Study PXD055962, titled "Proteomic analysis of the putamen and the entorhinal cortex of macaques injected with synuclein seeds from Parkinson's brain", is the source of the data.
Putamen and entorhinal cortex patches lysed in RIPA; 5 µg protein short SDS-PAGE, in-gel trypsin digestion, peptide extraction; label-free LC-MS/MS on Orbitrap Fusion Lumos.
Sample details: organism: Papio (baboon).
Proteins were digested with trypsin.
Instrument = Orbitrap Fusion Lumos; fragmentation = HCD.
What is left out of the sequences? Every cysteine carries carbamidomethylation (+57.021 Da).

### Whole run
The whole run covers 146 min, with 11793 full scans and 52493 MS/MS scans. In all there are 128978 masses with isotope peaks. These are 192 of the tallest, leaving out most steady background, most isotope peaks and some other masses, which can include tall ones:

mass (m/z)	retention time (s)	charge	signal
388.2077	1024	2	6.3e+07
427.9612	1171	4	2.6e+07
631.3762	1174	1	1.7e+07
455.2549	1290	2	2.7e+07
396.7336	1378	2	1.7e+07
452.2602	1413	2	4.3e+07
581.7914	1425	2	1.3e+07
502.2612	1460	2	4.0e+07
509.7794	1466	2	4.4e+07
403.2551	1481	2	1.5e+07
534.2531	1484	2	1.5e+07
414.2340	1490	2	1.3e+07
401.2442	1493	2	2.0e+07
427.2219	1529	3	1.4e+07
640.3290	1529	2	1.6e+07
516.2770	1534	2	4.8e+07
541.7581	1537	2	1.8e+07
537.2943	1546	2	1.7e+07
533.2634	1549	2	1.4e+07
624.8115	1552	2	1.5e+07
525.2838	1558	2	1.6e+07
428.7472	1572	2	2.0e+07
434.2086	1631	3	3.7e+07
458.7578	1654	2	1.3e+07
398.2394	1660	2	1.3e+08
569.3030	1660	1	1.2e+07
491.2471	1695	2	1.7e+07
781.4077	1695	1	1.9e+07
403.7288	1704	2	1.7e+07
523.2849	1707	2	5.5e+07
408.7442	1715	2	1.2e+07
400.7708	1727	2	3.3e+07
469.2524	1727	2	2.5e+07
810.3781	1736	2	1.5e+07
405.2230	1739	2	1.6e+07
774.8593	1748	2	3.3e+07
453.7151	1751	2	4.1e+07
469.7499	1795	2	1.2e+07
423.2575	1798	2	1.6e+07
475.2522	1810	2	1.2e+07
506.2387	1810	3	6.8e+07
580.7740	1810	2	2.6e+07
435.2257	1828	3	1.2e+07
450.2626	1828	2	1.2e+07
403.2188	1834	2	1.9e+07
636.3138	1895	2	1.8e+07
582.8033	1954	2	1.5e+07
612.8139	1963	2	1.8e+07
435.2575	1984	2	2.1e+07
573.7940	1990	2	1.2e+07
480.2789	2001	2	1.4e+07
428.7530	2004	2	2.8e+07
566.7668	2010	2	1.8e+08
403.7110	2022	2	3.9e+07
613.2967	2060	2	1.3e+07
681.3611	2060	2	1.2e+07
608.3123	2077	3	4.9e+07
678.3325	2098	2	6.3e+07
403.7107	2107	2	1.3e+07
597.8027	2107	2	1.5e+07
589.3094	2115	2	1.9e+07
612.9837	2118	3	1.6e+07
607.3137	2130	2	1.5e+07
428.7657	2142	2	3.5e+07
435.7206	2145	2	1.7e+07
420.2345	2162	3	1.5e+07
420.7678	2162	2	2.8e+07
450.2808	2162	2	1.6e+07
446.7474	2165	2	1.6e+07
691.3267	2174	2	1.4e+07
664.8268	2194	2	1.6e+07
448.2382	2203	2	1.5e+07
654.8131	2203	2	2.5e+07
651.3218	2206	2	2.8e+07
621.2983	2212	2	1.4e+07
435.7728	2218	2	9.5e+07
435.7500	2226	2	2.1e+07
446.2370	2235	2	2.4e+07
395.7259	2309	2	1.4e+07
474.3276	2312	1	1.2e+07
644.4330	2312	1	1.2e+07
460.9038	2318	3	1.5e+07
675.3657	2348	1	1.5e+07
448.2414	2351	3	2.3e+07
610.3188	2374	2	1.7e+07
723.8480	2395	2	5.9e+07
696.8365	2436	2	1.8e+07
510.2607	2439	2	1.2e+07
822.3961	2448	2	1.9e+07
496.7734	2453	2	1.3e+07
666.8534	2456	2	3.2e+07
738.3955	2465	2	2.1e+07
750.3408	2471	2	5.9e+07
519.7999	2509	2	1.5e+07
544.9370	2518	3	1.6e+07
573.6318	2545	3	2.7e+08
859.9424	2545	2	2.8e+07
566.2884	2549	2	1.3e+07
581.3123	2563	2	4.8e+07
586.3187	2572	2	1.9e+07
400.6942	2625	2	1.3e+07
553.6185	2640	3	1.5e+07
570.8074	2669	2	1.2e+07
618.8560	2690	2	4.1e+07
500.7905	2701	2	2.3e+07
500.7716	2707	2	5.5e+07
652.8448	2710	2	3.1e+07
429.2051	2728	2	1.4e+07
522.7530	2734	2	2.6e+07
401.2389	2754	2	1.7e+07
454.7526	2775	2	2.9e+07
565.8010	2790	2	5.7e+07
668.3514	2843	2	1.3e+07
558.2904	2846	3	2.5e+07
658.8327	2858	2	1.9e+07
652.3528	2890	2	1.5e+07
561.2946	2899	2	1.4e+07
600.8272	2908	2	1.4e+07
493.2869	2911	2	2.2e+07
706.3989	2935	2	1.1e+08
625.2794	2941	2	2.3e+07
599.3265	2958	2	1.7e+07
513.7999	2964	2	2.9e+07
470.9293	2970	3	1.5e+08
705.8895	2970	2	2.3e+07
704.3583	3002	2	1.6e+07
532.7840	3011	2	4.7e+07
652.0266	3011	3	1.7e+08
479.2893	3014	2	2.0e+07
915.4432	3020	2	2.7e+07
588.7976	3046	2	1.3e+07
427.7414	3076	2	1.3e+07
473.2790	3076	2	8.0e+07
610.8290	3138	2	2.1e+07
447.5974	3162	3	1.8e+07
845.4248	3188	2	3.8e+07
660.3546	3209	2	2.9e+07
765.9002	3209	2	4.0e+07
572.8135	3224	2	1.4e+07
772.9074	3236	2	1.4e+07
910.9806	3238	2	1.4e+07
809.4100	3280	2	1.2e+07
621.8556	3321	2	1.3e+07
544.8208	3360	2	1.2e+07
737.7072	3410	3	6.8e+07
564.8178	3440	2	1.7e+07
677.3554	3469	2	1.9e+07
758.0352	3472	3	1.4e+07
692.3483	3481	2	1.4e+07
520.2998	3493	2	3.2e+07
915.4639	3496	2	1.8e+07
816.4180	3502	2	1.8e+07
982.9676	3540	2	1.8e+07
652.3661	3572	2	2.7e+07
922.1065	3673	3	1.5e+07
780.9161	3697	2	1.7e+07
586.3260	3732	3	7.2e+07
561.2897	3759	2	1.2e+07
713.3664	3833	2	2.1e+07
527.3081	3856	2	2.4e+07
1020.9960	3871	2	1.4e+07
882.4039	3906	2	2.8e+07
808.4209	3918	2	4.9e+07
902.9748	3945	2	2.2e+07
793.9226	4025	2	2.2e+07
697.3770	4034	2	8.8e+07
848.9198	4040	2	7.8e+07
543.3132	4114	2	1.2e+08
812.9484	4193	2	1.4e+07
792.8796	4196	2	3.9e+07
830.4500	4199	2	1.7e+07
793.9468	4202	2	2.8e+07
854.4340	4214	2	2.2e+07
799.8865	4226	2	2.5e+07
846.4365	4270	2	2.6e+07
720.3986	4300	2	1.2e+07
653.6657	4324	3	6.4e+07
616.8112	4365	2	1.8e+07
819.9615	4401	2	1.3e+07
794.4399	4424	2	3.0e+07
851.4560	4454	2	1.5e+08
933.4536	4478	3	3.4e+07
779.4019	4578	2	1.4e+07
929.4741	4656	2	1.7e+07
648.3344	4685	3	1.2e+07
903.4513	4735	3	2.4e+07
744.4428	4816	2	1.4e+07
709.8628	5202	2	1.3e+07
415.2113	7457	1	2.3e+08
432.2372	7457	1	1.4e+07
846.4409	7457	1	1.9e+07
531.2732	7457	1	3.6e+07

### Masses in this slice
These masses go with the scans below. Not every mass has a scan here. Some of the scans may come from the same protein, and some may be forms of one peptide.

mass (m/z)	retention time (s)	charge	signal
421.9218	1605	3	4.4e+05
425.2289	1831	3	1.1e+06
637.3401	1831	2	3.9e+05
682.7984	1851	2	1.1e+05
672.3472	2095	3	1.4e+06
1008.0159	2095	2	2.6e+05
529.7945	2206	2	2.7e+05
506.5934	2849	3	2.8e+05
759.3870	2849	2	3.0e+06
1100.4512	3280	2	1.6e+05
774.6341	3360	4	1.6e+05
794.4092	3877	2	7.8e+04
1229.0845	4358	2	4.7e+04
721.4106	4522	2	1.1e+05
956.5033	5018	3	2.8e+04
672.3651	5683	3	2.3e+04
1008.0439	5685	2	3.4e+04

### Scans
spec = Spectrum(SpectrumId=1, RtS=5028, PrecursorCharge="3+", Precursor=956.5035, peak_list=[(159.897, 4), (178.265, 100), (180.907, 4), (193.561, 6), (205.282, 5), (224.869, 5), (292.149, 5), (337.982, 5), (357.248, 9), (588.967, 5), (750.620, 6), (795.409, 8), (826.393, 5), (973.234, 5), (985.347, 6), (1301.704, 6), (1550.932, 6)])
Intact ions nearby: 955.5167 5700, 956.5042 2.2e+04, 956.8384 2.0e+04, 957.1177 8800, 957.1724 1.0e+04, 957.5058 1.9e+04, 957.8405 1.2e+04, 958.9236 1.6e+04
Matched peaks:
* 357.248 = y3
* 795.409 = b7
* 1301.704 = y11
Top candidate: ISNLMHVPPSLFTEPNEISQYLPIK - 0.60
Source protein: TIP41-like protein (TIPRL, A0A096N0J9, Papio anubis), if the peptide is right

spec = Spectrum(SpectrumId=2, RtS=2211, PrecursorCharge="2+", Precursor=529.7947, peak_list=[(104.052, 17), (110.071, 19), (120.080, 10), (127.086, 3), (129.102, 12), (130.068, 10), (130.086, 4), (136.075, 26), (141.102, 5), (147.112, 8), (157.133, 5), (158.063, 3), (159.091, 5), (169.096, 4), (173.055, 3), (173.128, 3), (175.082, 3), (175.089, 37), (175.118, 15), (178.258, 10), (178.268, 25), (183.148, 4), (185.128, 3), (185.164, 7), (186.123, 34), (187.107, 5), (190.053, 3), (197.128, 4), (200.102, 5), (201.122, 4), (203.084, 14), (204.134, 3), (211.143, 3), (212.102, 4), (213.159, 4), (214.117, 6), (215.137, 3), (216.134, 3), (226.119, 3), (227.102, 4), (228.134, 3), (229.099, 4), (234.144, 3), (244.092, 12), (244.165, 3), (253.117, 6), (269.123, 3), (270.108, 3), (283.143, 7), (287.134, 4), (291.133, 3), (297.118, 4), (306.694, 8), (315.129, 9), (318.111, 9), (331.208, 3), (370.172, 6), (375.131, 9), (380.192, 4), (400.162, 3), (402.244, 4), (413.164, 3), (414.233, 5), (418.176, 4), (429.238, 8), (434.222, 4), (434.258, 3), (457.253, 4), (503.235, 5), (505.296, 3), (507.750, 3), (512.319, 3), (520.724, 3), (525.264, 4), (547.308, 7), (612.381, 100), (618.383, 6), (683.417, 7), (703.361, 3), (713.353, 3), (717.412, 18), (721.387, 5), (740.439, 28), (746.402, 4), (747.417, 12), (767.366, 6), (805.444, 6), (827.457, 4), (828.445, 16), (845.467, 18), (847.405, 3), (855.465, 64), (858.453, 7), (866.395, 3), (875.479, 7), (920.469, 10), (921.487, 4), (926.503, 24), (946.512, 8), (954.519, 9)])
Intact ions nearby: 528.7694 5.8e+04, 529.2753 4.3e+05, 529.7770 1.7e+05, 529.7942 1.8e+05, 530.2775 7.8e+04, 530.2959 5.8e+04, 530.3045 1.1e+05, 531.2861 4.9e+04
Matched peaks:
* 129.102 = y1-H2O
* 130.086 = y1-NH3
* 147.112 = y1
* 186.123 = a2
* 214.117 = b2
* 216.134 = y2-H2O
* 234.144 = y2
* 414.233 = y8-H2O++
* 434.222 = y4
* 547.308 = y5
* 717.412 = y7
* 827.457 = y8-H2O
* 828.445 = y8-NH3
* 845.467 = y8
Top candidate: NVQGILEASK - 0.90
Source protein: ATP-dependent (S)-NAD(P)H-hydrate dehydratase (CARKD, A0A096NPN6, Papio anubis)
Likely co-fragmented peptide: MADGAPLAGVR (2+), giving y1 175.118, b2 203.084, b3 318.111, y3 331.208, b4 375.131, y4 402.244, y6 612.381, y7 683.417, y8 740.439, y9 855.465, y10 926.503

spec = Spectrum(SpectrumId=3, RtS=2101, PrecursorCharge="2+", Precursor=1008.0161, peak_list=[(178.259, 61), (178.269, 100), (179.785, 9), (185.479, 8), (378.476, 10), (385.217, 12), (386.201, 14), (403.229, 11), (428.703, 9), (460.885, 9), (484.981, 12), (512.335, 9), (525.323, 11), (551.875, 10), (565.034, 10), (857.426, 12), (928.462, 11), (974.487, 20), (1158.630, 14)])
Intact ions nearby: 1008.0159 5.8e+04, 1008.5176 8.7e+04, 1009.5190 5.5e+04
Matched peaks:
* 385.217 = y3-H2O
* 386.201 = y3-NH3
* 403.229 = y3
* 857.426 = b7
* 928.462 = b8
* 974.487 = y8
Top candidate: VLEEEKEAINQETVQQK - 0.90
Source protein: Microtubule-associated protein (MAP2, A0A8I5NUT6, Papio anubis)

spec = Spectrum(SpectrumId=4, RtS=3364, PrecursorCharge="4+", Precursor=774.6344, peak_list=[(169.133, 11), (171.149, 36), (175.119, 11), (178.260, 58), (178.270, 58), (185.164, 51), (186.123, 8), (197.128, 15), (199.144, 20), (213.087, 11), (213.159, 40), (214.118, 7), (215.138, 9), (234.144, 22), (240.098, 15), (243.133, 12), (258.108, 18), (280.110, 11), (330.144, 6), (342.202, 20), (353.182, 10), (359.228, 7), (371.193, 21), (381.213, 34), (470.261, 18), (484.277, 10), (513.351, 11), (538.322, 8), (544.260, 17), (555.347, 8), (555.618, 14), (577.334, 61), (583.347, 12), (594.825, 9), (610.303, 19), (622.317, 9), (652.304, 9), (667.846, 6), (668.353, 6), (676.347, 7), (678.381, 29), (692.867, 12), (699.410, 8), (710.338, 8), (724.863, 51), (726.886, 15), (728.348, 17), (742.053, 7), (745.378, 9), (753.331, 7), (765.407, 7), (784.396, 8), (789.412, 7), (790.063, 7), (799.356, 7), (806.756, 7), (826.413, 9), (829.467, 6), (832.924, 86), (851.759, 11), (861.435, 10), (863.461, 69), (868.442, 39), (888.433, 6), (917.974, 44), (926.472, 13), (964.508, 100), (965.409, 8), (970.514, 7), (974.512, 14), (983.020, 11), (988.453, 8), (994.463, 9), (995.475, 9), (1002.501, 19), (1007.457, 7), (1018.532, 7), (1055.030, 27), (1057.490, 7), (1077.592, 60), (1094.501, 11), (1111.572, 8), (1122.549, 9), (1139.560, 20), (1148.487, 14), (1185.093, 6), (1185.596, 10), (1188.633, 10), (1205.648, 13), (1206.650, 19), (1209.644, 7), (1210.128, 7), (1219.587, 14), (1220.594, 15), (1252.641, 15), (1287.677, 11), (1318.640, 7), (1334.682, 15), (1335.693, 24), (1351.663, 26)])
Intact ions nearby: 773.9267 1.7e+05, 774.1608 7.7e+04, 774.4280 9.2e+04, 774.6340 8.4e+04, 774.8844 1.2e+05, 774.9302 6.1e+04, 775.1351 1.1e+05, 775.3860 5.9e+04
Matched peaks:
* 171.149 = a2
* 175.119 = y1
* 199.144 = b2
* 513.351 = y4
* 544.260 = b5
* 555.618 = y14+++
* 667.846 = y11-NH3++
* 668.353 = y11-NH3++ isotope
* 699.410 = y6
* 710.338 = b7-H2O
* 726.886 = y12++
* 728.348 = b7
* 784.396 = y13++
* 790.063 = y20+++
* 832.924 = y14++
* 868.442 = y15++
* 917.974 = y16++
* 974.512 = y17++
* 988.453 = b9
* 1002.501 = y8
* 1139.560 = y9
* 1148.487 = b10
* 1219.587 = y21-NH3++
* 1252.641 = y10
* 1334.682 = y11-NH3
* 1335.693 = y11-NH3 isotope
Top candidate: VVETDPSPYCIVAPDTVIHCE[Methyl]GEPIKR - 0.85; else VVETDPSPYCIVAPDTVIHCEGE[Methyl]PIKR - 0.05
Source protein: Transitional endoplasmic reticulum ATPase (VCP, A0A096P194, Papio anubis)

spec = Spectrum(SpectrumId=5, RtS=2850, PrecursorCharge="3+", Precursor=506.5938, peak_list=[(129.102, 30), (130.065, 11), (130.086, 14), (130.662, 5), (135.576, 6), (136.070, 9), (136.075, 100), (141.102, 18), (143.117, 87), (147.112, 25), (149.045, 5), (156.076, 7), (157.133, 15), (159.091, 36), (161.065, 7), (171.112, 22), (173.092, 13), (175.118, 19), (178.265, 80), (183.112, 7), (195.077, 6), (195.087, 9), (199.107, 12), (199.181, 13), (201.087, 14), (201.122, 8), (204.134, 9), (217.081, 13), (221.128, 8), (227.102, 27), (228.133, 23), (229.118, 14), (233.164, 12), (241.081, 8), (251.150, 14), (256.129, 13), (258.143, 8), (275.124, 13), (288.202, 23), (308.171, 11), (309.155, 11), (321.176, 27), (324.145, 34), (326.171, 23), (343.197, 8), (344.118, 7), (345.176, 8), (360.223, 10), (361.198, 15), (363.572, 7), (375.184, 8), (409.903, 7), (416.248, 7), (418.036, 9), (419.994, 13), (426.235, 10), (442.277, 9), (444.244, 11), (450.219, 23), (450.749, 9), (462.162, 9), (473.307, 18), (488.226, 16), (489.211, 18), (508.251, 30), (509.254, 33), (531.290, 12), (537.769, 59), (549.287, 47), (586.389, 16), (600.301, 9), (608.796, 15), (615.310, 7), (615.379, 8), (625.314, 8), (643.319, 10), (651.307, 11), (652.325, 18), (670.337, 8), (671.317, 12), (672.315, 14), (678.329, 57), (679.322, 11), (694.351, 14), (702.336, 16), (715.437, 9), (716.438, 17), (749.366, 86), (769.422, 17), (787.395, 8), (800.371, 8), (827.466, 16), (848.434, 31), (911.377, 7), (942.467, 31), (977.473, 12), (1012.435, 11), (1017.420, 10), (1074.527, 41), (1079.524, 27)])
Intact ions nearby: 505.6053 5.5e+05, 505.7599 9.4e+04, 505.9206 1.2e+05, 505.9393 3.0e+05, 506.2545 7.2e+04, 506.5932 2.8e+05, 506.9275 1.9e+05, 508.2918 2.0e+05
Matched peaks:
* 129.102 = y1-H2O
* 130.086 = y1-NH3
* 143.117 = a2
* 147.112 = y1
* 171.112 = b2
* 258.143 = b3
* 321.176 = y3
* 326.171 = internal-VPE
* 345.176 = b4
* 375.184 = y7++
* 416.248 = a5
* 426.235 = b5-H2O
* 444.244 = b5
* 450.219 = y4
* 537.769 = y10++
* 549.287 = y5
* 625.314 = internal-PEVAEV
* 652.325 = b7-H2O
* 670.337 = b7
* 678.329 = y6
* 749.366 = y7
* 848.434 = y8
* 977.473 = y9
* 1074.527 = y10
Top candidate: GLSSVPEVAEVESSK - 0.99
Source protein: Microtubule-associated protein (MAP2, A0A8I5NUT6, Papio anubis)
Likely co-fragmented peptide: HLQEYQELLNVK (3+), giving b2 251.150, y3 360.223, y4 473.307, b4 508.251, y5 586.389, b5 671.317, y6 715.437

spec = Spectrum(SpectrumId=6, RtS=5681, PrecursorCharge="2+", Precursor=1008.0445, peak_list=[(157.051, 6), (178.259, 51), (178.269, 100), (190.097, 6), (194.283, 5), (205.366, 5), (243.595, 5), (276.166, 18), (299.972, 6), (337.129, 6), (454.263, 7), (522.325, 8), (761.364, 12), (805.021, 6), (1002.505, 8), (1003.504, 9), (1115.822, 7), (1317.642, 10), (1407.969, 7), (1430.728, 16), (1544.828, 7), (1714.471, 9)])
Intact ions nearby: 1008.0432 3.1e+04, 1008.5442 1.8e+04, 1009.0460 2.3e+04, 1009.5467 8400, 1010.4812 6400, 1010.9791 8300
Matched peaks:
* 276.166 = y2
* 454.263 = b5-H2O
* 761.364 = y6
* 1002.505 = y8
* 1003.504 = y8 isotope
* 1317.642 = y11
* 1430.728 = y12
Top candidate: SVATLILDSLIQCPIDTR - 0.90
Source protein: Actin-related protein 10 (ACTR10, A0A096NVB7, Papio anubis)

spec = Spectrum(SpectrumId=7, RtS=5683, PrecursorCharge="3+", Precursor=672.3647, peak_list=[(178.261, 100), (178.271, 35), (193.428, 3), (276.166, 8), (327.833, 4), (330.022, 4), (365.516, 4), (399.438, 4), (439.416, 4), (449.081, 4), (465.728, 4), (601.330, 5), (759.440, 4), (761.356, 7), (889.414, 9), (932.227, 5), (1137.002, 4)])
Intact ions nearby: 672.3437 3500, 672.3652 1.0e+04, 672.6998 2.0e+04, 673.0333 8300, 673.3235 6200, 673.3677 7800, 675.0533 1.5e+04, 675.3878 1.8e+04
Matched peaks:
* 276.166 = y2
* 601.330 = y5
* 761.356 = y6
* 889.414 = y7
Top candidate: SVATLILDSLIQCPIDTR - 0.60
Source protein: Actin-related protein 10 (ACTR10, A0A096NVB7, Papio anubis), if the peptide is right

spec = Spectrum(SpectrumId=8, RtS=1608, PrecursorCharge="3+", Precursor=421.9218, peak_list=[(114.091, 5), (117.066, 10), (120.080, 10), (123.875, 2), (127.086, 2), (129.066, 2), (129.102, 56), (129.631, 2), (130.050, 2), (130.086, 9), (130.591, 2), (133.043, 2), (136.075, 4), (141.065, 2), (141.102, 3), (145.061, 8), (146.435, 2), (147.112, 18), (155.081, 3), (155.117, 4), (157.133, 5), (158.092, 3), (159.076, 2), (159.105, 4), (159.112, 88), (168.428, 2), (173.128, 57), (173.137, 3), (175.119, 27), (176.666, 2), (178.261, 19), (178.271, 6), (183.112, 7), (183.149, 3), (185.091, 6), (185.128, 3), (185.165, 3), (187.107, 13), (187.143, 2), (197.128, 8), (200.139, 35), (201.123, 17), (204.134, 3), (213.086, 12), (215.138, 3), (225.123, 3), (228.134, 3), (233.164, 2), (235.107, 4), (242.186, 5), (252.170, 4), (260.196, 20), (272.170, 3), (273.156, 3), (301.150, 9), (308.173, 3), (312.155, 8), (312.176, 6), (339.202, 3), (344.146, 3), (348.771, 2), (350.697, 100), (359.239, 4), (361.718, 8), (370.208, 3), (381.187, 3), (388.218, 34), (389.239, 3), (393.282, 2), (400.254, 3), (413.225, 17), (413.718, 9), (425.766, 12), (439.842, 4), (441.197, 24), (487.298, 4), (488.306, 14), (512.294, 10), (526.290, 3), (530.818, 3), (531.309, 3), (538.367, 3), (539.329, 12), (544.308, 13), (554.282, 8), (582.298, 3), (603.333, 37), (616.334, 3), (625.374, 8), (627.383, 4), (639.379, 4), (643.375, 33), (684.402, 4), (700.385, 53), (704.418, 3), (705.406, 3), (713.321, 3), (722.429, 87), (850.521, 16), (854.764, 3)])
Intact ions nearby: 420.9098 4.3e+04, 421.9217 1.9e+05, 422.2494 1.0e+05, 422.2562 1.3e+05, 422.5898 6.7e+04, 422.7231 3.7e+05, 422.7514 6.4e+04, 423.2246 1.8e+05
Matched peaks:
* 158.092 = y1-NH3
* 159.112 = a2
* 175.119 = y1
* 187.107 = b2
* 273.156 = a3
* 301.150 = b3
* 312.176 = y2
* 361.718 = y6++
* 413.225 = y3
* 425.766 = y7++
* 512.294 = y4
* 530.818 = y9-NH3++
* 539.329 = y9++
* 625.374 = y5
* 639.379 = b6
* 704.418 = y6-H2O
* 705.406 = y6-NH3
* 722.429 = y6
* 850.521 = y7
Top candidate: SVNIKPLVTHR - 0.99
Source protein: Sorbitol dehydrogenase (SORD, A0A2I3MAV2, Papio anubis)

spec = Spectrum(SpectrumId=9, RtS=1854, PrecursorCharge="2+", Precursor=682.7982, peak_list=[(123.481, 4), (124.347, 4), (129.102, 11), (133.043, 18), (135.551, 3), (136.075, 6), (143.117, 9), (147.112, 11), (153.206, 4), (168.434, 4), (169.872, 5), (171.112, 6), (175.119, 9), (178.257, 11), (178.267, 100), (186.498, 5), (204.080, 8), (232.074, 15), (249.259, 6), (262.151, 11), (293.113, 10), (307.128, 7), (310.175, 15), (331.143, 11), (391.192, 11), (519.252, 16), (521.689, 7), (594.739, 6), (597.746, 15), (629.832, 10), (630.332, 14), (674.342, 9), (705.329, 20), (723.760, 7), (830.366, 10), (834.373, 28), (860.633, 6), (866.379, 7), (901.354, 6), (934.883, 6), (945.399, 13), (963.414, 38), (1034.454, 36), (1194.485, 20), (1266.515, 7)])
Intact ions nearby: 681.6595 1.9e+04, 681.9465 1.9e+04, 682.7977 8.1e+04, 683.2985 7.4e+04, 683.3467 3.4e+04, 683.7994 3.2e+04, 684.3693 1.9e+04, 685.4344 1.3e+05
Matched peaks:
* 133.043 = immonium C(cam)
* 143.117 = a2
* 171.112 = b2
* 175.119 = y1
* 204.080 = internal-AC-CO
* 232.074 = internal-AC
* 262.151 = y2
* 331.143 = b3
* 391.192 = y3
* 519.252 = y4
* 597.746 = y9++
* 705.329 = y5
* 834.373 = y6
* 945.399 = y7-H2O
* 963.414 = y7
* 1034.454 = y8
* 1194.485 = y9
Top candidate: VACAEEWQESR - 0.99
Source protein: TIP41-like protein (TIPRL, A0A096N0J9, Papio anubis)

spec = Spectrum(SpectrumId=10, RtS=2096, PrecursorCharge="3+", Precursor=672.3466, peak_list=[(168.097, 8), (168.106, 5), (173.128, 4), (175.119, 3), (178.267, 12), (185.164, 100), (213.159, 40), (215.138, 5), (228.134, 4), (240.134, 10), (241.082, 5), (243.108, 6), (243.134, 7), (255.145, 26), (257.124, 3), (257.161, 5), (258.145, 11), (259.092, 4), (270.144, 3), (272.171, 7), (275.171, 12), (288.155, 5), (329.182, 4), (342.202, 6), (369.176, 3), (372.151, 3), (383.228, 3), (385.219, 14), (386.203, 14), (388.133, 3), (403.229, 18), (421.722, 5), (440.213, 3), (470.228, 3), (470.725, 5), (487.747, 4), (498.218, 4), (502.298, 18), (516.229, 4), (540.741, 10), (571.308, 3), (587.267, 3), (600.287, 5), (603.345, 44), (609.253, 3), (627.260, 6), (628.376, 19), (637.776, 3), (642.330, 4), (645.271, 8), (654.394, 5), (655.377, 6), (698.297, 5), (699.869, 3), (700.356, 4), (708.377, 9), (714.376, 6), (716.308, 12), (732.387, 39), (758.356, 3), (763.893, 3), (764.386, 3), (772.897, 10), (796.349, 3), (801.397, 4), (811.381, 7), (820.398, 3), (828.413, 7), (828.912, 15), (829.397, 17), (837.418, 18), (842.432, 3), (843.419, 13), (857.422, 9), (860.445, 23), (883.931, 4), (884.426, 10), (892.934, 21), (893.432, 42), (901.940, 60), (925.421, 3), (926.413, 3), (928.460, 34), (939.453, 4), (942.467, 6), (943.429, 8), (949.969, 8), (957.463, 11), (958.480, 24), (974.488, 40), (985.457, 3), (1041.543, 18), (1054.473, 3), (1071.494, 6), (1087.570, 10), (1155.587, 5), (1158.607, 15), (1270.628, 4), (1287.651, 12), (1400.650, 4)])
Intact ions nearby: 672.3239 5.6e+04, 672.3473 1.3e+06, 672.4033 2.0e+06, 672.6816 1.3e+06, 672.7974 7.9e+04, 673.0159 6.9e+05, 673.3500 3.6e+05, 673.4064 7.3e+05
The same neutral mass as scan 3, in a different charge state and at about the same time. Shared peaks include scan 3's b7, b8, y3 and y8.
Matched peaks:
* 185.164 = a2
* 213.159 = b2
* 215.138 = internal-LE-CO
* 228.134 = internal-IN
* 241.082 = internal-EE-H2O
* 243.108 = internal-NQ
* 243.134 = internal-LE
* 257.124 = internal-QQ
* 257.161 = y2-H2O
* 258.145 = y2-NH3
* 259.092 = internal-EE
* 275.171 = y2
* 329.182 = internal-KEA
* 342.202 = b3
* 372.151 = internal-NQE
* 385.219 = y3-H2O
* 386.203 = y3-NH3
* 388.133 = internal-EEE
* 403.229 = y3
* 421.722 = y7-H2O++
* 487.747 = y8++
* 502.298 = y4
* 516.229 = internal-EEEK
* 600.287 = b5
* 603.345 = y5
* 642.330 = b11++
* 699.869 = y12-NH3++
* 708.377 = y12++
* 714.376 = y6-H2O
* 732.387 = y6
* 763.893 = y13-H2O++
* 764.386 = y13-NH3++
* 772.897 = y13++
* 828.413 = y14-H2O++
* 828.912 = y14-NH3++
* 837.418 = y14++
* 842.432 = y7-H2O
* 843.419 = y7-NH3
* 857.422 = b7
* 860.445 = y7
* 892.934 = y15-H2O++
* 893.432 = y15-NH3++
* 901.940 = y15++
* 928.460 = b8
* 949.969 = y16-NH3++
* 957.463 = y8-NH3
* 958.480 = y16++
* 974.488 = y8
* 1041.543 = b9
* 1087.570 = y9
* 1155.587 = b10
* 1158.607 = y10
* 1270.628 = y11-NH3
* 1287.651 = y11
Top candidate: VLEEEKEAINQETVQQK - 0.99
Source protein: Microtubule-associated protein (MAP2, A0A8I5NUT6, Papio anubis)

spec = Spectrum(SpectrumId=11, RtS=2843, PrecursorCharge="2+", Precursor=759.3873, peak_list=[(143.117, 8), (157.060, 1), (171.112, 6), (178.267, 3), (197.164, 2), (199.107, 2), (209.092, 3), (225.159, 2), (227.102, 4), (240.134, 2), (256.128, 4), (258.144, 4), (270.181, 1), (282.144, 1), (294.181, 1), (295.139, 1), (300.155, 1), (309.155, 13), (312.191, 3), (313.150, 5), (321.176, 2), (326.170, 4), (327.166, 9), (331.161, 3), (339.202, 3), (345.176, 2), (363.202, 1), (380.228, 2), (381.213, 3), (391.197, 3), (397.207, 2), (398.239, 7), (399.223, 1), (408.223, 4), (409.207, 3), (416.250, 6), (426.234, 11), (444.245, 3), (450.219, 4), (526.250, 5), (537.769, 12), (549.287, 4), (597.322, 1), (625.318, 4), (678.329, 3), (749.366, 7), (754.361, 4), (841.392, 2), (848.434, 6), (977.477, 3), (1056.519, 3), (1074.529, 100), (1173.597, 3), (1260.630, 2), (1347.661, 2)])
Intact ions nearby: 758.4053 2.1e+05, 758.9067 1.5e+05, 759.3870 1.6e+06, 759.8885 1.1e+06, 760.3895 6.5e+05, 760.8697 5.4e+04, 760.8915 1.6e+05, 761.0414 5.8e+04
Same neutral mass as scan 5, in a different charge state and at about the same time. Recurring here: that scan's y4, y5, y6, y7, y8, y9, y10 and y10++.
Matched peaks:
* 143.117 = a2
* 171.112 = b2
* 199.107 = internal-PE-CO
* 209.092 = internal-PE-H2O
* 227.102 = internal-PE
* 240.134 = b3-H2O
* 258.144 = b3
* 282.144 = internal-EVA-H2O
* 300.155 = internal-EVA
* 321.176 = y3
* 326.170 = internal-VPE
* 327.166 = b4-H2O
* 345.176 = b4
* 397.207 = internal-PEVA
* 399.223 = internal-VAEV
* 416.250 = a5
* 426.234 = b5-H2O
* 444.245 = b5
* 450.219 = y4
* 526.250 = internal-PEVAE
* 537.769 = y10++
* 549.287 = y5
* 625.318 = internal-PEVAEV
* 678.329 = y6
* 749.366 = y7
* 848.434 = y8
* 977.477 = y9
* 1056.519 = y10-H2O
* 1074.529 = y10
* 1173.597 = y11
* 1260.630 = y12
* 1347.661 = y13
Top candidate: GLSSVPEVAEVESSK - 0.99
Source protein: Microtubule-associated protein (MAP2, A0A8I5NUT6, Papio anubis)

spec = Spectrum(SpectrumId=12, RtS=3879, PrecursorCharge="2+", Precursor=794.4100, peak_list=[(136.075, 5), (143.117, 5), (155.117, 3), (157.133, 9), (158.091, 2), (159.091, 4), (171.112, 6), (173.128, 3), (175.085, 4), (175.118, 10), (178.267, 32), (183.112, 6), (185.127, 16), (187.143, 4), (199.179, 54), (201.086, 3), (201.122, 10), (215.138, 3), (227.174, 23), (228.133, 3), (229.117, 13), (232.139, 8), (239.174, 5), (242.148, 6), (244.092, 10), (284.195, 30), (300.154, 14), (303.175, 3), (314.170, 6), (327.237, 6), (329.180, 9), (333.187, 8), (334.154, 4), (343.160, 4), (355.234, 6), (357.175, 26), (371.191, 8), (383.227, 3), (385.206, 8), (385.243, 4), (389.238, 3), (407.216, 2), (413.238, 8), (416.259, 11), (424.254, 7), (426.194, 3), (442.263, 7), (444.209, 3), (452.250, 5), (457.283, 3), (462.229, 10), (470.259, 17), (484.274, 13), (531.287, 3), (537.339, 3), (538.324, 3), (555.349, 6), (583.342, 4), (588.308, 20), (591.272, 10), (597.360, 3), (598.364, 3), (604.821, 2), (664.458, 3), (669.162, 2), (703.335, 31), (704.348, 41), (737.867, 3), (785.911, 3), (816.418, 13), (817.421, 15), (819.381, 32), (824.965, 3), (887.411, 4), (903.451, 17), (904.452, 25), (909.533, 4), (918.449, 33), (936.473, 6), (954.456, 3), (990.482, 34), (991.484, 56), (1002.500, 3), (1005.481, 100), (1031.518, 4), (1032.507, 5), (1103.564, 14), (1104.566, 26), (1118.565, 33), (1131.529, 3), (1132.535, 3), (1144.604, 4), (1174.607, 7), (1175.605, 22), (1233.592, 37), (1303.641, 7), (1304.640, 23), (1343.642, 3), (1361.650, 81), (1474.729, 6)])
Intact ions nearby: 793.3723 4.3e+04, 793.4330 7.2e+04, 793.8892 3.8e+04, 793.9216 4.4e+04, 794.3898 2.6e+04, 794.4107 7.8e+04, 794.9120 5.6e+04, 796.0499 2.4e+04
Matched peaks:
* 143.117 = internal-LG-CO
* 158.091 = y1-NH3
* 171.112 = internal-LG
* 173.128 = internal-IS-CO
* 175.118 = y1
* 183.112 = internal-IS-H2O
* 199.179 = a2
* 201.122 = internal-IS
* 227.174 = b2
* 229.117 = internal-DI
* 232.139 = y2
* 242.148 = internal-LGA
* 244.092 = internal-GAD
* 284.195 = b3
* 300.154 = internal-ADI
* 327.237 = a4
* 333.187 = y3
* 355.234 = b4
* 357.175 = internal-LGAD
* 442.263 = a5
* 452.250 = b5-H2O
* 462.229 = y4
* 470.259 = b5
* 555.349 = a6
* 583.342 = b6
* 591.272 = y5
* 704.348 = y6
* 737.867 = y14++
* 819.381 = y7
* 918.449 = y8
* 1005.481 = y9
* 1118.565 = y10
* 1233.592 = y11
* 1343.642 = y13-H2O
* 1361.650 = y13
* 1474.729 = y14
Top candidate: ILGADISVDLEETGR - 0.99
Source protein: ATP synthase subunit alpha (ATP5F1A, A0A096MSU0, Papio anubis)
Likely co-fragmented peptide: LAVEALSSLDGDLAGR (2+), giving b2 185.127, y3 303.175, b4 413.238, y4 416.259, b5 484.274, y5 531.287, y6 588.308, b6 597.360, y7 703.335, y8 816.418, y9 903.451, y10 990.482, y11 1103.564, y12 1174.607, y13 1303.641

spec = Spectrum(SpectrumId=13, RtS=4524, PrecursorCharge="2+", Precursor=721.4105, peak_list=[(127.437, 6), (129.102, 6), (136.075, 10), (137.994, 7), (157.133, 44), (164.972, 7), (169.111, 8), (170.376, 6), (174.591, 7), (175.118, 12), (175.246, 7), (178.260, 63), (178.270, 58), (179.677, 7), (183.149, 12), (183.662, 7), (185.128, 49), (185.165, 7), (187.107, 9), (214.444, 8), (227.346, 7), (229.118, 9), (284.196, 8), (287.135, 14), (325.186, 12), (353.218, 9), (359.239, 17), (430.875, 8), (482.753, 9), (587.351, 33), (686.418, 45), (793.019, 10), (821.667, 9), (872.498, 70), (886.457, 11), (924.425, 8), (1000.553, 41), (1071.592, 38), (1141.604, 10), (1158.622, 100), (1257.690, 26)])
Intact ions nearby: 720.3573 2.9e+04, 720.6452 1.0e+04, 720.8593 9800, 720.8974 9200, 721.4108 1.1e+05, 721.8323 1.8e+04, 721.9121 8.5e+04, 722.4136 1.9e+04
Matched peaks:
* 157.133 = a2
* 175.118 = y1
* 185.128 = b2
* 187.107 = internal-VS
* 229.118 = internal-VE
* 284.196 = b3
* 287.135 = internal-SAQ
* 353.218 = b4-H2O
* 359.239 = y3
* 587.351 = y5
* 686.418 = y6
* 872.498 = y7
* 1000.553 = y8
* 1071.592 = y9
* 1141.604 = y10-NH3
* 1158.622 = y10
* 1257.690 = y11
Top candidate: ALVSAQWVVEALR - 0.99
Source protein: Sulfurtransferase (MPST, A0A096NJU6, Papio anubis)

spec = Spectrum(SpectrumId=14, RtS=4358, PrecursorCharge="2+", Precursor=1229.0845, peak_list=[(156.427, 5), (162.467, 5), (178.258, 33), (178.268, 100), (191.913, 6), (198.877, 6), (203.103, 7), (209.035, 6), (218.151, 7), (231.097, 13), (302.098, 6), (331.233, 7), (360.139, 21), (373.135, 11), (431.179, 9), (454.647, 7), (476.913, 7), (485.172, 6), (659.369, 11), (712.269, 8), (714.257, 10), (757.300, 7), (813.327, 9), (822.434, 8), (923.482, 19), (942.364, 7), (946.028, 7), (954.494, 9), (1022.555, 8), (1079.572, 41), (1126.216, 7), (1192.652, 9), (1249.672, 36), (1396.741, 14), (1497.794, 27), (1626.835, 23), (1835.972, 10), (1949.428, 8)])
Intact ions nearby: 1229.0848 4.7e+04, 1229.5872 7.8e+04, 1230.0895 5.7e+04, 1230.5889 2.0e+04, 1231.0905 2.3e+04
Matched peaks:
* 203.103 = a2
* 218.151 = y2
* 231.097 = b2
* 302.098 = internal-GDE
* 331.233 = y3
* 360.139 = b3
* 373.135 = internal-EAGD
* 431.179 = b4
* 659.369 = y6
* 714.257 = b7-H2O
* 813.327 = b8-H2O
* 822.434 = y7
* 923.482 = y8
* 942.364 = b9-H2O
* 1022.555 = y9
* 1079.572 = y10
* 1192.652 = y11
* 1249.672 = y12
* 1396.741 = y13
* 1497.794 = y14
* 1626.835 = y15
Top candidate: TEEAGDEVETFGLGVTYEQALAK - 0.99
Source protein: Microtubule-associated protein (MAP2, A0A8I5NUT6, Papio anubis)

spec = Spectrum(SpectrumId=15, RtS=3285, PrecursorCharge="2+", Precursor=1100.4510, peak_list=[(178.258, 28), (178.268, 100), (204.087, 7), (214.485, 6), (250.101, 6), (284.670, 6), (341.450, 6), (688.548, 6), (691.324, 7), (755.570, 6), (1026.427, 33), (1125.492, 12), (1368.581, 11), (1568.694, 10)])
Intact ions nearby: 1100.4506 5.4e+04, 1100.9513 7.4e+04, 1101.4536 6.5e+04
Matched peaks: no assignments
Top candidate: not identified

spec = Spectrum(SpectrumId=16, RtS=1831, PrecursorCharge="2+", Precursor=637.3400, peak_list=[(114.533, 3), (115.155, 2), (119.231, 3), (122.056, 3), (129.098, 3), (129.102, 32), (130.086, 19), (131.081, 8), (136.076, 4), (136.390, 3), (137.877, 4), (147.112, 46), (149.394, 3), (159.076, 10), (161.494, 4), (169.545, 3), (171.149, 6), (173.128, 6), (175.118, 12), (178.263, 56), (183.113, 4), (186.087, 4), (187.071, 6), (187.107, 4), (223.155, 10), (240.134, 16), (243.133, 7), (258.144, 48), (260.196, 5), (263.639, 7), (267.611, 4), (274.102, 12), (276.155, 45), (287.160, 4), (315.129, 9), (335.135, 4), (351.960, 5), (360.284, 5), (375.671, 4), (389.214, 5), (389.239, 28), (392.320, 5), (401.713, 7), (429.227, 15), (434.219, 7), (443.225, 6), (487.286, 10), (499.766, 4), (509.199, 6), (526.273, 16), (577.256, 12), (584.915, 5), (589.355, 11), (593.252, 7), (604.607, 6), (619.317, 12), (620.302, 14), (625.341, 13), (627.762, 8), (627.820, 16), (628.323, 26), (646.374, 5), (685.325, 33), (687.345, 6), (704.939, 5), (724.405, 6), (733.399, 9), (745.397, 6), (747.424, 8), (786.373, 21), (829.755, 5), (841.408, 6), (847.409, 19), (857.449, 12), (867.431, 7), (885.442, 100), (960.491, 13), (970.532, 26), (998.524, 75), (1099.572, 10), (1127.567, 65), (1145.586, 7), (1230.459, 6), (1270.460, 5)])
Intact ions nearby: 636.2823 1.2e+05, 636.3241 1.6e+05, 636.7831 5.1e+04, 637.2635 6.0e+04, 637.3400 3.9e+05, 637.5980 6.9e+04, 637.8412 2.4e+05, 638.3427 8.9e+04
Matched peaks:
* 129.102 = y1-H2O
* 130.086 = y1-NH3
* 147.112 = y1
* 186.087 = b2
* 243.133 = internal-IE
* 258.144 = y2-H2O
* 276.155 = y2
* 389.239 = y3
* 434.219 = b8-H2O++
* 443.225 = b8++
* 487.286 = y8++
* 499.766 = b9++
* 589.355 = y5
* 685.325 = b6
* 786.373 = b7
* 857.449 = a8
* 867.431 = b8-H2O
* 885.442 = b8
* 970.532 = a9
* 998.524 = b9
* 1099.572 = a10
* 1127.567 = b10
Top candidate: ANDRLDTVIEK - 0.99
Source protein: Microtubule-associated protein (MAP2, A0A8I5NUT6, Papio anubis)

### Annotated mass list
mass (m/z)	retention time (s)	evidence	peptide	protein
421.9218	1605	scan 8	SVNIKPLVTHR	SORD
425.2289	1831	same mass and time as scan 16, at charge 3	ANDRLDTVIEK	MAP2
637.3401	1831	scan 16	ANDRLDTVIEK	MAP2
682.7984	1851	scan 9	VACAEEWQESR	TIPRL
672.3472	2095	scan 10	VLEEEKEAINQETVQQK	MAP2
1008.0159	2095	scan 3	VLEEEKEAINQETVQQK	MAP2
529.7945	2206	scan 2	NVQGILEASK	CARKD
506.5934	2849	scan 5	GLSSVPEVAEVESSK	MAP2
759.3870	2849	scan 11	GLSSVPEVAEVESSK	MAP2
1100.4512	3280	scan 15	unlabelled	-
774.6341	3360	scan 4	VVETDPSPYCIVAPDTVIHCE[Methyl]GEPIKR (site uncertain)	VCP
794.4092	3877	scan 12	ILGADISVDLEETGR	ATP5F1A
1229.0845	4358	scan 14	TEEAGDEVETFGLGVTYEQALAK	MAP2
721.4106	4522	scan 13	ALVSAQWVVEALR	MPST
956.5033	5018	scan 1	ISNLMHVPPSLFTEPNEISQYLPIK (uncertain)	TIPRL, if the peptide is right
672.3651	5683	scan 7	SVATLILDSLIQCPIDTR (uncertain)	ACTR10, if the peptide is right
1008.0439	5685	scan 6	SVATLILDSLIQCPIDTR	ACTR10

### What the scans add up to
- Scans 3, 5, 10, 11, 14 and 16: 4 peptides of Microtubule-associated protein (MAP2, A0A8I5NUT6, Papio anubis). These scans cover residues 489-505, 1038-1048, 1062-1084 and 1100-1114 of its 1994 residues.